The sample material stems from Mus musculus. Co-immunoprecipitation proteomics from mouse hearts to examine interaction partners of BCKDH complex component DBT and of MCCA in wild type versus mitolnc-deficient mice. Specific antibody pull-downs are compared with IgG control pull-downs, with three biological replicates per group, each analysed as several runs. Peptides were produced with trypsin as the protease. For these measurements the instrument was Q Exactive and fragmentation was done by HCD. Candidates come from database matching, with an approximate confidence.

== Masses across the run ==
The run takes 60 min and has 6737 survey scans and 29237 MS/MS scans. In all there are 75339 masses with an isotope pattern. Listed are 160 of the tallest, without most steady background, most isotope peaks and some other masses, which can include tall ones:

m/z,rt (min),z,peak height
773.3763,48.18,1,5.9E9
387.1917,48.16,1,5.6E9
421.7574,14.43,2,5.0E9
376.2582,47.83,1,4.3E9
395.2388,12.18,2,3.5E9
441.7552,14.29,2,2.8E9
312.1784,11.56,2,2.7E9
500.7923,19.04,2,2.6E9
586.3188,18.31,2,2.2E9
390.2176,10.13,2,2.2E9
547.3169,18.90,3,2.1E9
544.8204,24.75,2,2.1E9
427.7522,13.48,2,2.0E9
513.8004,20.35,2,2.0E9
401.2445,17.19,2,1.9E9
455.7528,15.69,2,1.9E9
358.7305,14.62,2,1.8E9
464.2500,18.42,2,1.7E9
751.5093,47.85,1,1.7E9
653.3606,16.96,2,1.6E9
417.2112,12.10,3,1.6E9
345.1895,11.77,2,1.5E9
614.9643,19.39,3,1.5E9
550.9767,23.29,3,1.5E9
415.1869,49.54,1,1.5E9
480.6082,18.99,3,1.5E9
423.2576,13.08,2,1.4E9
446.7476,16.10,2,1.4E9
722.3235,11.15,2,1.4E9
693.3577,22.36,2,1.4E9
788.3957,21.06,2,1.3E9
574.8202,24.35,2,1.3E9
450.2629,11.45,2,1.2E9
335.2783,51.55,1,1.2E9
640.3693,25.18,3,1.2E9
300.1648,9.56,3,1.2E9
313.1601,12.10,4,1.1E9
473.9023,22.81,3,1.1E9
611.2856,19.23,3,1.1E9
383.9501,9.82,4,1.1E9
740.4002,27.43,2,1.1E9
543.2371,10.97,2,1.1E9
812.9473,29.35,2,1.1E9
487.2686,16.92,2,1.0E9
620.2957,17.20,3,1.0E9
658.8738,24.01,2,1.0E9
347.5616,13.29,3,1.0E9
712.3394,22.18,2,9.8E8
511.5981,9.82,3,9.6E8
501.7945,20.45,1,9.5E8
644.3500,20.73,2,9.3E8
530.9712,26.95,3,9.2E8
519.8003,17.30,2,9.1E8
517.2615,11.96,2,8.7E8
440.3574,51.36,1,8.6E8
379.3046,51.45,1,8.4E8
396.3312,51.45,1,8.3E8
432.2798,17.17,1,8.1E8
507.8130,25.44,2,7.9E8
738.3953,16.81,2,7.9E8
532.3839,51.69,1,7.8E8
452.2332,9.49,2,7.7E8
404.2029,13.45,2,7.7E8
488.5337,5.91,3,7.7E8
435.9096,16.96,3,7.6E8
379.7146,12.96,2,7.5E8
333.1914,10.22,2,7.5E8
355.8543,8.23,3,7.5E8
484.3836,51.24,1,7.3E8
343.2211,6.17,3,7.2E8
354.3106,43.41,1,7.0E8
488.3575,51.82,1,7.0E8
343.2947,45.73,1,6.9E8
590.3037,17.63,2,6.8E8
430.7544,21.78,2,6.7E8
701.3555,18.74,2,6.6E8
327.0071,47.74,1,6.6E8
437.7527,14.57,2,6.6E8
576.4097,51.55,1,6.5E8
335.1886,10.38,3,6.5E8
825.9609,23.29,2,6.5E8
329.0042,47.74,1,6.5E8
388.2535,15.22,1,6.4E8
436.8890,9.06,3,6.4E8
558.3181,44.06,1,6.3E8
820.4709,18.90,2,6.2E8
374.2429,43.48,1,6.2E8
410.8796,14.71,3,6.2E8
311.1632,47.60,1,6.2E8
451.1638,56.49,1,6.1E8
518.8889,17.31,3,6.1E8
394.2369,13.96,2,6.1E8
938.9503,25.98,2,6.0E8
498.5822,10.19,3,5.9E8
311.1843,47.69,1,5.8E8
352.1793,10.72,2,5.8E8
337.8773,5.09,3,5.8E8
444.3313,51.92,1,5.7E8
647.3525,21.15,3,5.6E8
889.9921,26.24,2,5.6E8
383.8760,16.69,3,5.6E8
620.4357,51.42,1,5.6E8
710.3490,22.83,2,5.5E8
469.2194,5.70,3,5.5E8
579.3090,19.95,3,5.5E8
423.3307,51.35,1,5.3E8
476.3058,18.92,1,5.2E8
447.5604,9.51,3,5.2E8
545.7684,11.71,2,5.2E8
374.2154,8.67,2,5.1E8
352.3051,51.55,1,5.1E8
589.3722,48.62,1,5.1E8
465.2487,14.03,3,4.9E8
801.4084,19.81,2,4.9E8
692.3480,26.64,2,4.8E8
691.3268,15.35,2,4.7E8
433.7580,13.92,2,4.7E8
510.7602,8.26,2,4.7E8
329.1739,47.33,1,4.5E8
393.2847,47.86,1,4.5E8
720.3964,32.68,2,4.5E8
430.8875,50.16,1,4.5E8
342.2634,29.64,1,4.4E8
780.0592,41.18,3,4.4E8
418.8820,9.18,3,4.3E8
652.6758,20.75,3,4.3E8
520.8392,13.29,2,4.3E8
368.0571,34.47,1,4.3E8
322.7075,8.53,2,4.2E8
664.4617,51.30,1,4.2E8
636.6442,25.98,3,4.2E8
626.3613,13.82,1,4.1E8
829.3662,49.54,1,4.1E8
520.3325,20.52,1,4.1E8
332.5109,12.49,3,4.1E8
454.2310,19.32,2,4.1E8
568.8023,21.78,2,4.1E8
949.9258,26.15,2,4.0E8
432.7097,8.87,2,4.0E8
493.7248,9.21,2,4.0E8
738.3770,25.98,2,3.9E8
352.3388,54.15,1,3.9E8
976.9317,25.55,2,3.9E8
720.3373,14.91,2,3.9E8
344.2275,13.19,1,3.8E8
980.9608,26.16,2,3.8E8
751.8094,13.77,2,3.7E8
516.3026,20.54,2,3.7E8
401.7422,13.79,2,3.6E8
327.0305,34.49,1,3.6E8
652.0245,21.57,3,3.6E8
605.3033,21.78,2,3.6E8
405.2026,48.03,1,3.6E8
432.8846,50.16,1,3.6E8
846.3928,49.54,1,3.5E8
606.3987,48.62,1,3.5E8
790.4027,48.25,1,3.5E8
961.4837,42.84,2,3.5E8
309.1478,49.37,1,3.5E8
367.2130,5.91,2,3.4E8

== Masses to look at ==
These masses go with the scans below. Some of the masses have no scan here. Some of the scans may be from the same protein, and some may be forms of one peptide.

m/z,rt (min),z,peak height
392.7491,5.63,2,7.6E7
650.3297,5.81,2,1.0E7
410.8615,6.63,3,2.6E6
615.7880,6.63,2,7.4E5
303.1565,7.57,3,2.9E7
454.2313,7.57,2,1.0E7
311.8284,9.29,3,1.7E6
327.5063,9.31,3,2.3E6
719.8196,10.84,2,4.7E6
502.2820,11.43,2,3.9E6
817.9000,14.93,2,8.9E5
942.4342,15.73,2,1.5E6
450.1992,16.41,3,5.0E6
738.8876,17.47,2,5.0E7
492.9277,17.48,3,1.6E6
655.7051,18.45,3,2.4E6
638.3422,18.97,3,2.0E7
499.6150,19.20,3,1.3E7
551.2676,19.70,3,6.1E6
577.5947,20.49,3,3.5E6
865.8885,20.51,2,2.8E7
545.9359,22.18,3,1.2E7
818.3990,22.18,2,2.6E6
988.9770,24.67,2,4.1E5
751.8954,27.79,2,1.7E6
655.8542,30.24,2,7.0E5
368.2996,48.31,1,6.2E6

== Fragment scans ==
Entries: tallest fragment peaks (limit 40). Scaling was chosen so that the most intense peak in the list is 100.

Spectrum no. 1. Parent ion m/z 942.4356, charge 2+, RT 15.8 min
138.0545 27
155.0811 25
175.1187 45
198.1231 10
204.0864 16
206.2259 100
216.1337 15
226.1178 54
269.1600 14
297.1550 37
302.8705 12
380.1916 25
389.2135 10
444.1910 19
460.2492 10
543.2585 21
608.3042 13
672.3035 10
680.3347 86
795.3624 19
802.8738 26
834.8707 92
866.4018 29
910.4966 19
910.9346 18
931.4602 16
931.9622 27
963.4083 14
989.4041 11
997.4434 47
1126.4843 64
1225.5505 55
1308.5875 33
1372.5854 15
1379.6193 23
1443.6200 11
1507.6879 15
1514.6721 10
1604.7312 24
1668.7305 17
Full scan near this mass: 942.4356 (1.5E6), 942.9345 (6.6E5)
Suggested sequence: SKPGAAM(ox)VEMADGYAVDR
Conf.: high, 99%
Protein: Heterogeneous nuclear ribonucleoprotein L (Hnrnpl, Q8R081)
Assignments: y16++ (834.8707), y6 (680.3347), y10 (1126.4843), y11 (1225.5505), internal-PGA (226.1178), y9 (997.4434), y1 (175.1187), internal-PGAA (297.1550), y12-CH4SO (1308.5875), y8 (866.4018), y16-CH4SO++ (802.8738), internal-PG (155.0811), y16-CH4SO (1604.7312), y13-CH4SO (1379.6193), internal-PGAAM(ox)V (543.2585), y7 (795.3624), internal-PGAAM(ox) (444.1910), y16 (1668.7305), y12 (1372.5854), b2 (216.1337), y15-CH4SO (1507.6879), y13 (1443.6200), y4 (460.2492), y14 (1514.6721), b2-H2O (198.1231), y3 (389.2135)

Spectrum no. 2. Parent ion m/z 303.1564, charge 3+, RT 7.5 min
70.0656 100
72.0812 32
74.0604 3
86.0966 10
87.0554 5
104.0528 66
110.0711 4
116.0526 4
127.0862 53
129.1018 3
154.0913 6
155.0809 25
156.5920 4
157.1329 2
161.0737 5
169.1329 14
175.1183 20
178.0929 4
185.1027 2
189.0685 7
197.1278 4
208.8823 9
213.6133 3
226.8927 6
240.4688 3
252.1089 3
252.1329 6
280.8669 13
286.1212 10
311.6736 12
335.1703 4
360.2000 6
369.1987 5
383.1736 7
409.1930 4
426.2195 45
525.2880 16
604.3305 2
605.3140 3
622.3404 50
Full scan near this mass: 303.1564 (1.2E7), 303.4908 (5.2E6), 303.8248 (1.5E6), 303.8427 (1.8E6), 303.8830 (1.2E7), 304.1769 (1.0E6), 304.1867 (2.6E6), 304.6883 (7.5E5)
Suggested sequence: MGPPVGGHR
Conf.: high, 99%
Protein: Heterogeneous nuclear ribonucleoprotein L (Hnrnpl, Q8R081)
Assignments: imm P (70.0656), imm M (104.0528), internal-GP-CO (127.0862), y6 (622.3404), y4 (426.2195), imm V (72.0812), internal-GP (155.0809), y1 (175.1183), y5 (525.2880), internal-PV-CO (169.1329), y6++ (311.6736), b3 (286.1212), b2 (189.0685), b4 (383.1736), internal-GPP (252.1329), y7++ (360.2000), y3 (369.1987), a2 (161.0737), imm H (110.0711), y4-NH3 (409.1930), internal-PV (197.1278), y2++ (156.5920), internal-GGH (252.1089), y7+++ (240.4688), y6-NH3 (605.3140), y4++ (213.6133), y3++ (185.1027)

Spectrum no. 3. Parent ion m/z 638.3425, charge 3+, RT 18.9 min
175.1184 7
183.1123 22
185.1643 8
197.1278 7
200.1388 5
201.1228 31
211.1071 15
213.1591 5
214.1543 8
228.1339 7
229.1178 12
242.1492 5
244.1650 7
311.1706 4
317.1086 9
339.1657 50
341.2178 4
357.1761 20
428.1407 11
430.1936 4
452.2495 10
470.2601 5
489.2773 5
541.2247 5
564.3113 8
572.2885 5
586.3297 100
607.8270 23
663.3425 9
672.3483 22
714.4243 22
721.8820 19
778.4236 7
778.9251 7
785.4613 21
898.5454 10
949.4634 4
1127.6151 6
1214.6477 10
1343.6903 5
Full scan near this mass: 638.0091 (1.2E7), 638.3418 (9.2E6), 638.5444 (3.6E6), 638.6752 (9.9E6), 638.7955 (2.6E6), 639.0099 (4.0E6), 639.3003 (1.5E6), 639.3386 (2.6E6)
Suggested sequence: LDQLEGALQQAKEELAR with an M+1 precursor
Conf.: medium, 75%
Protein: Keratin, type II cytoskeletal 72 (Krt72, Q6IME9) (or a close relative), a common contaminant, if the peptide is right
Assignments: b3-H2O (339.1657), a2 (201.1228), b3 (357.1761), y13++ (721.8820), b2-H2O (211.1071), b2 (229.1178), b4-H2O (452.2495), y14++ isotope (778.9251), y1 (175.1184), y14++ (778.4236), b4 (470.2601), internal-GAL (242.1492)

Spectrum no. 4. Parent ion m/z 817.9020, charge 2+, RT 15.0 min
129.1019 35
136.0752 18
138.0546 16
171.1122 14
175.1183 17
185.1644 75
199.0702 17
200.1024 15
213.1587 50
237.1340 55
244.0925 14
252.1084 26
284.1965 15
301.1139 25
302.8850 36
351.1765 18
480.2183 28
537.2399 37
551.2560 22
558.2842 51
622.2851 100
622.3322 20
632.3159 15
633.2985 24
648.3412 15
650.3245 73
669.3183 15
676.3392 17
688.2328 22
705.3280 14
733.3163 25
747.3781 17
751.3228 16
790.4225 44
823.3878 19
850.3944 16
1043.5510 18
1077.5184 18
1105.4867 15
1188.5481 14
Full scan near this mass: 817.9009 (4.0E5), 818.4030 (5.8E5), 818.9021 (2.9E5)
Suggested sequence: LVESEGGLVQ(deam)P(ox)GSSMK
Conf.: low, 60%
Runners-up: LVESEGGLVQ(deam)PGSSM(ox)K [very low, 30%]
Same sequence; the site is what is uncertain.
Protein: Immunoglobulin heavy variable 5-16 (Ighv5-16, A0A0B4J1P4)
Assignments, assuming the first: y6 (622.2851), a2 (185.1644), b2 (213.1587), y1-H2O (129.1019), y7-H2O (733.3163), y11 (1077.5184), y8 (850.3944), y7 (751.3228), y12-H2O (1188.5481), internal-EGG (244.0925)

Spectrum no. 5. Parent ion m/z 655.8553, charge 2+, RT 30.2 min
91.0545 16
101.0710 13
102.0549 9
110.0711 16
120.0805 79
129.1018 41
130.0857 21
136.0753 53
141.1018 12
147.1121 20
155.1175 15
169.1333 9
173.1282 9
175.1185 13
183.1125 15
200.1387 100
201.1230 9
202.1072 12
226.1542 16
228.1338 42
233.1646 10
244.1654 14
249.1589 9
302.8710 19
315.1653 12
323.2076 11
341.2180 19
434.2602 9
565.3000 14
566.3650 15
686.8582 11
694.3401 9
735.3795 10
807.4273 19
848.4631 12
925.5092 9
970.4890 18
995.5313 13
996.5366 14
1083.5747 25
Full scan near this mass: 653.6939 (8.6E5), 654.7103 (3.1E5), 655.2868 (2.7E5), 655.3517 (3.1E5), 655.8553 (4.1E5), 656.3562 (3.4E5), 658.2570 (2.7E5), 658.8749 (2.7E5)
Suggested sequence: NILYLQ(deam)MSSLK
Conf.: high, 99%
Protein: Immunoglobulin heavy variable 5-16 (Ighv5-16, A0A0B4J1P4)
Assignments: a2 (200.1387), imm Y (136.0753), b2 (228.1338), y1-H2O (129.1018), y9 (1083.5747), y1-NH3 (130.0857), y1 (147.1121), b3 (341.2180), y7 (807.4273), y8 (970.4890), internal-SL-H2O (183.1125), y5 (565.3000), b3-H2O (323.2076), internal-SL-CO (173.1282), y4 (434.2602), internal-SL (201.1230), y6 (694.3401)

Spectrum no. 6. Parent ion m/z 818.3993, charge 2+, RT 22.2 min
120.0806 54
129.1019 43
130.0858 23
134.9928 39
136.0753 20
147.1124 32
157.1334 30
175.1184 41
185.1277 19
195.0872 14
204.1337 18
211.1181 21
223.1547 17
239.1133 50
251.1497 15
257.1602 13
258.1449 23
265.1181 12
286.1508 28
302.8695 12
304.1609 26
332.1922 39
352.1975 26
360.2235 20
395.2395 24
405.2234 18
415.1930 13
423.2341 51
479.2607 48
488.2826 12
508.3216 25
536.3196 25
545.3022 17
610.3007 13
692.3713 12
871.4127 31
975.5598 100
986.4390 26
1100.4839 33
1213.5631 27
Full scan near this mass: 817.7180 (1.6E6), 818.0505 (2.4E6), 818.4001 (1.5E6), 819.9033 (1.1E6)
Suggested sequence: AITHLNN(deam)NFMFGQK
Conf.: fairly high, 95%
Protein: Heterogeneous nuclear ribonucleoprotein L (Hnrnpl, Q8R081)
Assignments: imm F (120.0806), b4 (423.2341), internal-TH (239.1133), y4 (479.2607), y1-H2O (129.1019), y3 (332.1922), y9 (1100.4839), y1 (147.1124), y7 (871.4127), a2 (157.1334), y10 (1213.5631), y8 (986.4390), internal-ITH (352.1975), b5 (536.3196), a5 (508.3216), a4 (395.2395), y1-NH3 (130.0858), y2-NH3 (258.1449), internal-TH-CO (211.1181), b2 (185.1277), b4-H2O (405.2234), internal-HL-CO (223.1547), internal-HL (251.1497), y2-H2O (257.1602), y5 (610.3007)

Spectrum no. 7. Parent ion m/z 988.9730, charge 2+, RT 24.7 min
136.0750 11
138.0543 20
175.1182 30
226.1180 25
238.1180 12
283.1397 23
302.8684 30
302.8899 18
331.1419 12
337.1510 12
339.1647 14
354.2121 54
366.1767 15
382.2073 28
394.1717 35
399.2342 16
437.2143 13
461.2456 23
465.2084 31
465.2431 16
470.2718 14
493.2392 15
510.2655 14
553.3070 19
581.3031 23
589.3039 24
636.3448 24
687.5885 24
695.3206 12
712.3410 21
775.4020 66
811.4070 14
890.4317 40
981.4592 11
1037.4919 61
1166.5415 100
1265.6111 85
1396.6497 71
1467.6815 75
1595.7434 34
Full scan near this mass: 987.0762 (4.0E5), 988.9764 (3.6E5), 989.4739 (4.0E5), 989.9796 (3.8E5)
Suggested sequence: none found

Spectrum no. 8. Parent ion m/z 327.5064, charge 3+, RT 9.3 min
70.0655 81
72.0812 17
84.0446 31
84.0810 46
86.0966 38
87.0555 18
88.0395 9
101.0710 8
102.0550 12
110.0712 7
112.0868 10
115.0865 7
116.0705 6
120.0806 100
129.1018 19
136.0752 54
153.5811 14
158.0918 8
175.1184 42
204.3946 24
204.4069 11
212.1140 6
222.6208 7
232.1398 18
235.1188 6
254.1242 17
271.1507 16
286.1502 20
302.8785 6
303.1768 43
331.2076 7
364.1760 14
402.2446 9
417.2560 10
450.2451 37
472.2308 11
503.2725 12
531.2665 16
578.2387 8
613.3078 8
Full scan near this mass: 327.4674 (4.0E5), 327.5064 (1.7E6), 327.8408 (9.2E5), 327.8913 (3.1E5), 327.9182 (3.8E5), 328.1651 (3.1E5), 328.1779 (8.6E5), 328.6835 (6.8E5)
Suggested sequence: NRPYFQR
Conf.: high, 99%
Protein: Y-box-binding protein 2 (Ybx2, Q9Z2C8)
Assignments: imm F (120.0806), imm P (70.0655), imm Y (136.0752), y2 (303.1768), y1 (175.1184), y3 (450.2451), imm Q-NH3 (84.0446), y2-NH3 (286.1502), a1 (87.0555), b2-NH3 (254.1242), b2 (271.1507), b4 (531.2665), a4 (503.2725), imm R-NH3 (112.0868), imm Q (101.0710), y4 (613.3078), y1-NH3 (158.0918)

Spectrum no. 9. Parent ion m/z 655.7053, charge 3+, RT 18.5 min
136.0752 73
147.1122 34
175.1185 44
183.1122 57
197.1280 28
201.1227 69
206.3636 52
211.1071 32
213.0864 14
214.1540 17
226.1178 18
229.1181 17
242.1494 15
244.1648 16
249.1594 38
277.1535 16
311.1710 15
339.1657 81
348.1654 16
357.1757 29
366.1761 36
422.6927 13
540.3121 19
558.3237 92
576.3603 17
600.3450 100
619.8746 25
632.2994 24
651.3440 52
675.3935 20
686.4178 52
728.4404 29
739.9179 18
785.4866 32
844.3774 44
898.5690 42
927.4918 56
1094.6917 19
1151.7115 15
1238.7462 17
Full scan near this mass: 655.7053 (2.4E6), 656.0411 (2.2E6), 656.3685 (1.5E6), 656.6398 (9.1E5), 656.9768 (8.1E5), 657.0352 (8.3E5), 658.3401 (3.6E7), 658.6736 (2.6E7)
Suggested sequence: EVQLQESGPVLVKPGASVK
Conf.: medium, 75%
Assignments: y6 (558.3237), b3-H2O (339.1657), a2 (201.1227), y7 (686.4178), y9 (898.5690), y1 (147.1122), y8 (785.4866), b2-H2O (211.1071), b3 (357.1757), internal-PV (197.1280), y13++ (619.8746), y14-H2O++ (675.3935), y6-H2O (540.3121), y11 (1094.6917), y15-NH3++ (739.9179), internal-PGA (226.1178), internal-QL-CO (214.1540), b2 (229.1181), y12++ (576.3603), y13 (1238.7462), internal-QL (242.1494), y12 (1151.7115)

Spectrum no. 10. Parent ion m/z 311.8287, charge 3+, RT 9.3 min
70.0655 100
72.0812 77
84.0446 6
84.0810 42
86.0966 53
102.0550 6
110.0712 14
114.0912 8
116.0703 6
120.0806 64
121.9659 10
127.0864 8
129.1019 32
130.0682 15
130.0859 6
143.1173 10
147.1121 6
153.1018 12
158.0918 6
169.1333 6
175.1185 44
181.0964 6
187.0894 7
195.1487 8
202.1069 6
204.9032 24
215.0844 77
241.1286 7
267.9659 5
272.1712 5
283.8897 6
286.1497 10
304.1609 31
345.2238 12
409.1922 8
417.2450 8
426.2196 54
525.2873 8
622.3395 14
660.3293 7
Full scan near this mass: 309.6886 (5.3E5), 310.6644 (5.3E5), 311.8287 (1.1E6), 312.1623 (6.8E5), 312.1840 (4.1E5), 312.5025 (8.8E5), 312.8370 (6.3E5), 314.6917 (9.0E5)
Relative to scan 2, this peptide measures about 26.02 Da heavier. Recurring here: that scan's y1, y4, y5 and y6. Moved by the same mass: that scan's b2 to 215.0844, b4 to 409.1922.
Suggested sequence: (+26)-MGPPVGGHR
Conf.: medium, 65%
Protein: Heterogeneous nuclear ribonucleoprotein L (Hnrnpl, Q8R081), if the peptide is right
Assignments: imm P (70.0655), imm V (72.0812), b2 (215.0844), y4 (426.2196), y1 (175.1185), a1 (130.0682), imm H (110.0712), y6 (622.3395), y5 (525.2873), b4 (409.1922), a2 (187.0894), y1-NH3 (158.0918)

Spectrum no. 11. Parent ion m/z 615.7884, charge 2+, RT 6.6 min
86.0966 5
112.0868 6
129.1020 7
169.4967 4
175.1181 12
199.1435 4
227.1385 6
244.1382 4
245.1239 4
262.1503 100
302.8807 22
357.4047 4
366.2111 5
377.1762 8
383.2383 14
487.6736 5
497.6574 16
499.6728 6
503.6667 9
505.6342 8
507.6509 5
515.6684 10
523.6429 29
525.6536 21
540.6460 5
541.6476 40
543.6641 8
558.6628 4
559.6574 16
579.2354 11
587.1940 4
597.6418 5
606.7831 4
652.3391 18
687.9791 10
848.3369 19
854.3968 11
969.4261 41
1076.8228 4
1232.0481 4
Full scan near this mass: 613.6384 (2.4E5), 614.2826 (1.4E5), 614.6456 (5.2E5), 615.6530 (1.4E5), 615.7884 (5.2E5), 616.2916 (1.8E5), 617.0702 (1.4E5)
Suggested sequence: (+26)-ISRPGDSDDSR
Conf.: fairly high, 85%
Protein: Heterogeneous nuclear ribonucleoprotein L (Hnrnpl, Q8R081)
Assignments: y2 (262.1503), b9 (969.4261), y8 (848.3369), b6 (652.3391), b3 (383.2383), y1 (175.1181), y5 (579.2354), b8 (854.3968), y3 (377.1762), imm R-NH3 (112.0868), b2 (227.1385), imm L/I (86.0966), b3-NH3 (366.2111), a2 (199.1435), internal-PGDSDD (587.1940), y2-H2O (244.1382), y2-NH3 (245.1239), p-H2O++ (606.7831)

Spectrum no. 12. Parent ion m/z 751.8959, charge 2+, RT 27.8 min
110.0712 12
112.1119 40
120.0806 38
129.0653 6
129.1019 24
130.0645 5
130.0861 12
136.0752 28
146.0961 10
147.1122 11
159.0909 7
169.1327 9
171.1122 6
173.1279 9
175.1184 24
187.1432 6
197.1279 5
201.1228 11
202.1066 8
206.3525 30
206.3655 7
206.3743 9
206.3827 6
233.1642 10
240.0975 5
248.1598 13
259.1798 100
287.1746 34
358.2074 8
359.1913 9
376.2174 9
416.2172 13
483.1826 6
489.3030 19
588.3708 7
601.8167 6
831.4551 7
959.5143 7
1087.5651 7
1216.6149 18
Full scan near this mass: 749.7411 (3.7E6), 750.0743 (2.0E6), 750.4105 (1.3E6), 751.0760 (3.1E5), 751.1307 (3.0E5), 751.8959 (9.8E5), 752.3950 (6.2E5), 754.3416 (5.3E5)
Suggested sequence: (+26)-FLEQQNQVLETK
Conf.: fairly high, 85%
Protein: Keratin, type II cytoskeletal 72 (Krt72, Q6IME9) (or a close relative), a common contaminant
Assignments: a2 (259.1798), imm F (120.0806), b2 (287.1746), y1-H2O (129.1019), y10 (1216.6149), y2 (248.1598), b3 (416.2172), y1-NH3 (130.0861), y1 (147.1122), a1 (146.0961), y3-H2O (359.1913), y7 (831.4551), y8 (959.5143), y9 (1087.5651)

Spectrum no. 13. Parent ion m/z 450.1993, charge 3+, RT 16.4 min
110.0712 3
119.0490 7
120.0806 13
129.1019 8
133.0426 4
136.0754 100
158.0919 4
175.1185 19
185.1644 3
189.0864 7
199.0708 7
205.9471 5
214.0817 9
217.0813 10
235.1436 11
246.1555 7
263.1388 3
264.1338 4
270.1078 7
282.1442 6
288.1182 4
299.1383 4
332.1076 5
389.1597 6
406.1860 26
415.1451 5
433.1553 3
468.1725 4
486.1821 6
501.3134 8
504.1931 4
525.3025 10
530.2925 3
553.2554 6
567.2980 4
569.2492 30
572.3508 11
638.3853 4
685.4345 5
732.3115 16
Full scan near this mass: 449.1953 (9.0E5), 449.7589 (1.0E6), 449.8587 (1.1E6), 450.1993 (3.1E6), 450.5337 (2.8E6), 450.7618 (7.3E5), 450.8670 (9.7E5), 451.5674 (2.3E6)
Suggested sequence: SEDTALYYC(cam)AR
Conf.: low, 50%
Runners-up: SEDTAIYYC(cam)AR [low, 50%]
The sequence fits with Ile and with Leu.
Protein: Igh protein (Igh, Q505N9)
Assignments, assuming the first: imm Y (136.0754), y4 (569.2492), y3 (406.1860), y1 (175.1185), y5 (732.3115), b2 (217.0813), a2 (189.0864), y2 (246.1555), internal-DTA-H2O (270.1078), b2-H2O (199.0708), y3-NH3 (389.1597), b5-H2O (486.1821), b3 (332.1076), b4-H2O (415.1451), y1-NH3 (158.0919), imm C(cam) (133.0426), b5 (504.1931), internal-DTA (288.1182), b4 (433.1553)

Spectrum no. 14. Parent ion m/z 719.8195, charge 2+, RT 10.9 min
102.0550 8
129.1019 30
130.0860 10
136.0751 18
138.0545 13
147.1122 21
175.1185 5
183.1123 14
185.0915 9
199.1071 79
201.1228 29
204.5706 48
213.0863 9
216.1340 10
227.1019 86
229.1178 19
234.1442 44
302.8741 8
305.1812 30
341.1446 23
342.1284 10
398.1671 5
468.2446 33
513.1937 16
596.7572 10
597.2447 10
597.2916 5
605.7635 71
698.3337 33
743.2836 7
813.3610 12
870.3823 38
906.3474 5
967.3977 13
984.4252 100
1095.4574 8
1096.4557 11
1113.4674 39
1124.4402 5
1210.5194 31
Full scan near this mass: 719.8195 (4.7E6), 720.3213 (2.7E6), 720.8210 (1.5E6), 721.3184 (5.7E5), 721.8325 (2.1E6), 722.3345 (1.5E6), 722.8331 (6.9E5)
Suggested sequence: IDPENGDTEYASK
Conf.: high, 99%
Protein: a variant or close relative of Igh protein (Igh, Q505N9)
Assignments: y9 (984.4252), internal-PE (227.1019), internal-PE-CO (199.1071), y11++ (605.7635), y2 (234.1442), y10 (1113.4674), y8 (870.3823), y4 (468.2446), y6 (698.3337), y11 (1210.5194), y1-H2O (129.1019), y3 (305.1812), a2 (201.1228), internal-PEN (341.1446), y1 (147.1122), b2 (229.1178), imm Y (136.0751), internal-PENGD (513.1937), y9-NH3 (967.3977), y7 (813.3610), y10-H2O isotope (1096.4557), y11-NH3++ (597.2447), internal-DPE (342.1284), y11-H2O++ (596.7572), y2-H2O (216.1340), y1-NH3 (130.0860), internal-DP-CO (185.0915), internal-DP (213.0863), y10-H2O (1095.4574), imm E (102.0550), y5 (597.2916), internal-PENG (398.1671)

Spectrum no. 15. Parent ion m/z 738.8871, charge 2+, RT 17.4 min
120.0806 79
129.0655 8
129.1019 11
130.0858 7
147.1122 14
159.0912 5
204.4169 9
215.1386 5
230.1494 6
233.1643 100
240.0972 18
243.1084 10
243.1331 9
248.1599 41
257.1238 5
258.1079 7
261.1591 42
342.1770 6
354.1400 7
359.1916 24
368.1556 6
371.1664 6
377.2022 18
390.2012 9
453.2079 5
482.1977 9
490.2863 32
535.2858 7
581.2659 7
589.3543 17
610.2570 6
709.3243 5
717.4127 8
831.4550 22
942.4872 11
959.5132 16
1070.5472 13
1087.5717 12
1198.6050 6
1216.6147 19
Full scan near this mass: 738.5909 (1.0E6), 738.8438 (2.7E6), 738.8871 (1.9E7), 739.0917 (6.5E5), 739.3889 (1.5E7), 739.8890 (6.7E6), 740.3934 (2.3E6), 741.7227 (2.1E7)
Against scan 12, this peptide measures about 26.02 Da lighter. Recurring here: scan 12's y1, y2, y7, y8, y9 and y10. Shifted by that mass: that scan's b2 to 261.1591, b3 to 390.2012.
Suggested sequence: FLEQQNQVLETK
Conf.: high, 99%
Protein: Keratin, type II cytoskeletal 72 (Krt72, Q6IME9) (or a close relative), a common contaminant
Assignments: a2 (233.1643), imm F (120.0806), b2 (261.1591), y2 (248.1599), y4 (490.2863), y3-H2O (359.1916), y7 (831.4550), y10 (1216.6147), y3 (377.2022), internal-EQ-H2O (240.0972), y5 (589.3543), y8 (959.5132), y1 (147.1122), y9-NH3 (1070.5472), y9 (1087.5717), y1-H2O (129.1019), y8-NH3 (942.4872), internal-QN (243.1084), b3 (390.2012), internal-LE (243.1331), y6 (717.4127), internal-EQ (258.1079), y9-H2O++ (535.2858), y1-NH3 (130.0858), internal-QQN (371.1664), internal-NQV (342.1770), y10-H2O (1198.6050), y2-H2O (230.1494), internal-LE-CO (215.1386), internal-QQ (257.1238)

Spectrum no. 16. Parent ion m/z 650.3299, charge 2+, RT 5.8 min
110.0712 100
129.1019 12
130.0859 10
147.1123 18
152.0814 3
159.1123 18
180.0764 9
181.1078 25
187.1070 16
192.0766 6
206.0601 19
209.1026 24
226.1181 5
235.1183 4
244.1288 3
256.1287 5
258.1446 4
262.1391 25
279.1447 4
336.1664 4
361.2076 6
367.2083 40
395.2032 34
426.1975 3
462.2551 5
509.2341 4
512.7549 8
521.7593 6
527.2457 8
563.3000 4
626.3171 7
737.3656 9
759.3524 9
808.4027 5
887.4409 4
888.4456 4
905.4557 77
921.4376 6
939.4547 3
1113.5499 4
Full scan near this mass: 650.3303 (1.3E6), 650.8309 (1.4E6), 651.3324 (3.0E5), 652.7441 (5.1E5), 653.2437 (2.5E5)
Suggested sequence: FKDKATM(ox)TVDK
Conf.: medium, 75%
Assignments: y2 (262.1391), y1 (147.1123), y1-H2O (129.1019), y1-NH3 (130.0859), y9++ (512.7549), y3 (361.2076), y4 (462.2551), y2-H2O (244.1288), b8 (939.4547)

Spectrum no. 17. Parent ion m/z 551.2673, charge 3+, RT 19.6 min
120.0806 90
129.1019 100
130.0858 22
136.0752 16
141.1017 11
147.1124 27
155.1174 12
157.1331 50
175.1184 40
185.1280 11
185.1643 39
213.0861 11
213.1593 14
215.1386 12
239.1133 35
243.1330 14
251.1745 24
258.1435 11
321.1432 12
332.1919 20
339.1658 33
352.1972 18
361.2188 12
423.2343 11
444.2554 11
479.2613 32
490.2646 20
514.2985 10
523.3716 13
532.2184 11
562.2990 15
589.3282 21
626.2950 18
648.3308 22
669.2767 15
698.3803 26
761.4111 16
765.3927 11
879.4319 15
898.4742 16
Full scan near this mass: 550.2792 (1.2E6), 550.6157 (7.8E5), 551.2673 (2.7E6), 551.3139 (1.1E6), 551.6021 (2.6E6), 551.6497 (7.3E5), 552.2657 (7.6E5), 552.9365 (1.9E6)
Compared with scan 6, the neutral mass is about 16.00 Da heavier. Shared peaks include scan 6's b2, b4, y1, y3 and y4. Moved by the same mass: scan 6's y5 to 626.2950.
Suggested sequence: AITHLNN(deam)NFM(ox)FGQK
Conf.: low, 55%
Runners-up: AITHLN(deam)NNFM(ox)FGQK [very low, 35%]; AITHLNNN(deam)FM(ox)FGQK [very low, 5%]
Same sequence; the site is what is uncertain.
Protein: Heterogeneous nuclear ribonucleoprotein L (Hnrnpl, Q8R081)
Assignments, assuming the first: y1-H2O (129.1019), imm F (120.0806), a2 (157.1331), y4 (479.2613), y1 (147.1124), y1-NH3 (130.0858), y3 (332.1919), internal-ITH (352.1972), y5 (626.2950), b8 (879.4319), y5-CH4SO (562.2990), b4 (423.2343), y2-NH3 (258.1435), b2 (185.1280), b7 (765.3927)

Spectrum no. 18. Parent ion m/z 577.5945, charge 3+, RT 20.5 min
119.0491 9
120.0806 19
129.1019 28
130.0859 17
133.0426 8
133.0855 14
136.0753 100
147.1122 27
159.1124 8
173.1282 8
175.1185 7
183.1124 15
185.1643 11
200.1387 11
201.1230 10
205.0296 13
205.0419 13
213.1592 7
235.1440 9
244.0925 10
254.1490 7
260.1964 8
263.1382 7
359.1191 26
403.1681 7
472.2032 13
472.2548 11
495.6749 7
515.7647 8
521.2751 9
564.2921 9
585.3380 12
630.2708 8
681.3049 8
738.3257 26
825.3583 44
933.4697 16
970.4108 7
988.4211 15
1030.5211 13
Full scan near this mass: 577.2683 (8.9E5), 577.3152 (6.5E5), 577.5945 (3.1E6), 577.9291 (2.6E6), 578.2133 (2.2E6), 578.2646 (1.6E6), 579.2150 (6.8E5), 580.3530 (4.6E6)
Suggested sequence: ASLN(deam)GADIYSGC(cam)C(cam)TLK
Conf.: fairly high, 90%
Protein: Heterogeneous nuclear ribonucleoprotein L (Hnrnpl, Q8R081)
Assignments: imm Y (136.0753), y7 (825.3583), y1-H2O (129.1019), y1 (147.1122), internal-N(deam)GAD (359.1191), y6 (738.3257), y1-NH3 (130.0859), internal-SL-H2O (183.1124), y8 (988.4211), internal-SL (201.1230), internal-N(deam)GA (244.0925), y4 (521.2751), y2 (260.1964), b7 (630.2708), y5 (681.3049), imm C(cam) (133.0426), internal-SL-CO (173.1282), b3-H2O (254.1490), y8-H2O (970.4108)

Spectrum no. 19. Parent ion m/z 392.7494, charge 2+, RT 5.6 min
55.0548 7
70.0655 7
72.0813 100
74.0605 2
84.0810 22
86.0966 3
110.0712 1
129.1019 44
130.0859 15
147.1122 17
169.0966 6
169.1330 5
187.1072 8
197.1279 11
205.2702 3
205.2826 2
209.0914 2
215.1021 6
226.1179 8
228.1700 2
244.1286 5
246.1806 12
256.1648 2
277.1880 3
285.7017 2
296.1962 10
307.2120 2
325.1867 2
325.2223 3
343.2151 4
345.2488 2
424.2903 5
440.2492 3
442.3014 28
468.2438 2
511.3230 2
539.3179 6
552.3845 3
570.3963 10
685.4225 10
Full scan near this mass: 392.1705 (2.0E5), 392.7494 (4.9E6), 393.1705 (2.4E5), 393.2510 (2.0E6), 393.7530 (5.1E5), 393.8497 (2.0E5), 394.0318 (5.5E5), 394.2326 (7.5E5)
Suggested sequence: VKPDVVK
Conf.: high, 99%
Protein: RRP15-like protein (Rrp15, Q9CYX7)
Assignments: imm V (72.0813), y1-H2O (129.1019), imm K-NH3 (84.0810), y1 (147.1122), y1-NH3 (130.0859), y2 (246.1806), y6 (685.4225), internal-DV-CO (187.1072), imm P (70.0655), internal-DV (215.1021), b5 (539.3179), y6++ (343.2151), b4 (440.2492), b3 (325.2223), y3 (345.2488), b2 (228.1700), a5 (511.3230), b3-H2O (307.2120)

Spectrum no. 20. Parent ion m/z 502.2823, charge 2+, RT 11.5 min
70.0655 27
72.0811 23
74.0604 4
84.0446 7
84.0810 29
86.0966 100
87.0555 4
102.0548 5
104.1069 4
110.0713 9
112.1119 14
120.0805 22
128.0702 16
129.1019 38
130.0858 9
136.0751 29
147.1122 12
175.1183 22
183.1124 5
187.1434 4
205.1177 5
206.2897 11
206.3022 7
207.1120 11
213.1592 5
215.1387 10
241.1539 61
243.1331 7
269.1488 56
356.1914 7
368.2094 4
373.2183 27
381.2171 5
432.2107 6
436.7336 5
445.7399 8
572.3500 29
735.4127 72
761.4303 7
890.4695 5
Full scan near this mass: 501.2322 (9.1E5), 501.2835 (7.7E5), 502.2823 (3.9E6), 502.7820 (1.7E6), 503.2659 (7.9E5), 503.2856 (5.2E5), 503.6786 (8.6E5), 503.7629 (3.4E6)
Suggested sequence: not identified

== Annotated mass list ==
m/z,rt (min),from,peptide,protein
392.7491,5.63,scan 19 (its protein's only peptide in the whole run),VKPDVVK,Rrp15 (rests on one peptide)
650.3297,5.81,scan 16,FKDKATM(ox)TVDK (uncertain),-
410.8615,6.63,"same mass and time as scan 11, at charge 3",(+26)-ISRPGDSDDSR,Hnrnpl
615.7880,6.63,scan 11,(+26)-ISRPGDSDDSR,Hnrnpl
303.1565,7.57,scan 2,MGPPVGGHR,Hnrnpl
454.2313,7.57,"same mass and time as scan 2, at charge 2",MGPPVGGHR,Hnrnpl
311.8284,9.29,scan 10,(+26)-MGPPVGGHR (uncertain),"Hnrnpl, if the peptide is right"
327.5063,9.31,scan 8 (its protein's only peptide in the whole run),NRPYFQR,Ybx2 (rests on one peptide)
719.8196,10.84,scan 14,IDPENGDTEYASK,a variant or close relative of Igh
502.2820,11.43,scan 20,unknown,-
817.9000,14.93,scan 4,LVESEGGLVQ(deam)P(ox)GSSMK (site uncertain),Ighv5-16
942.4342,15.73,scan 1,SKPGAAM(ox)VEMADGYAVDR,Hnrnpl
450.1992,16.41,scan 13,SEDTALYYC(cam)AR (I or L uncertain),Igh
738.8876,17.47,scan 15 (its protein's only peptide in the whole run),FLEQQNQVLETK,"Krt72 (or a close relative), a contaminant (rests on one peptide)"
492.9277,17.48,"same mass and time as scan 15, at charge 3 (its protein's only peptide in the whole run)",FLEQQNQVLETK,"Krt72 (or a close relative), a contaminant (rests on one peptide)"
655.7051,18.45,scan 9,EVQLQESGPVLVKPGASVK (uncertain),-
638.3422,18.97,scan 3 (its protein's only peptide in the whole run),LDQLEGALQQAKEELAR with an M+1 precursor (uncertain),"Krt72 (or a close relative), a contaminant, if the peptide is right (rests on one peptide)"
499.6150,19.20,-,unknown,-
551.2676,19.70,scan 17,AITHLNN(deam)NFM(ox)FGQK (site uncertain),Hnrnpl
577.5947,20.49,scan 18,ASLN(deam)GADIYSGC(cam)C(cam)TLK,Hnrnpl
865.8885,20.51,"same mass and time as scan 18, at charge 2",ASLN(deam)GADIYSGC(cam)C(cam)TLK,Hnrnpl
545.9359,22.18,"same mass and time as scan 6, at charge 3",AITHLNN(deam)NFMFGQK,Hnrnpl
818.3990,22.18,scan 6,AITHLNN(deam)NFMFGQK,Hnrnpl
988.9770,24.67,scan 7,unknown,-
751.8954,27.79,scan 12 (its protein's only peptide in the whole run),(+26)-FLEQQNQVLETK,"Krt72 (or a close relative), a contaminant (rests on one peptide)"
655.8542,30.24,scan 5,NILYLQ(deam)MSSLK,Ighv5-16
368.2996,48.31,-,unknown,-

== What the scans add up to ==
- Scans 1, 2, 6, 11, 17 and 18: 5 peptides of Heterogeneous nuclear ribonucleoprotein L (Hnrnpl, Q8R081). These scans cover residues 176-186, 246-261, 342-350 and 414-445 of its 586 residues. Scan 10 may belong here too.
- Scans 4 and 5: 2 peptides of Immunoglobulin heavy variable 5-16 (Ighv5-16, A0A0B4J1P4). These scans cover residues 23-38 and 96-106 of its 117 residues.
- Scans 13 and 14: 2 peptides of Igh protein (Igh, Q505N9) or of its close relatives.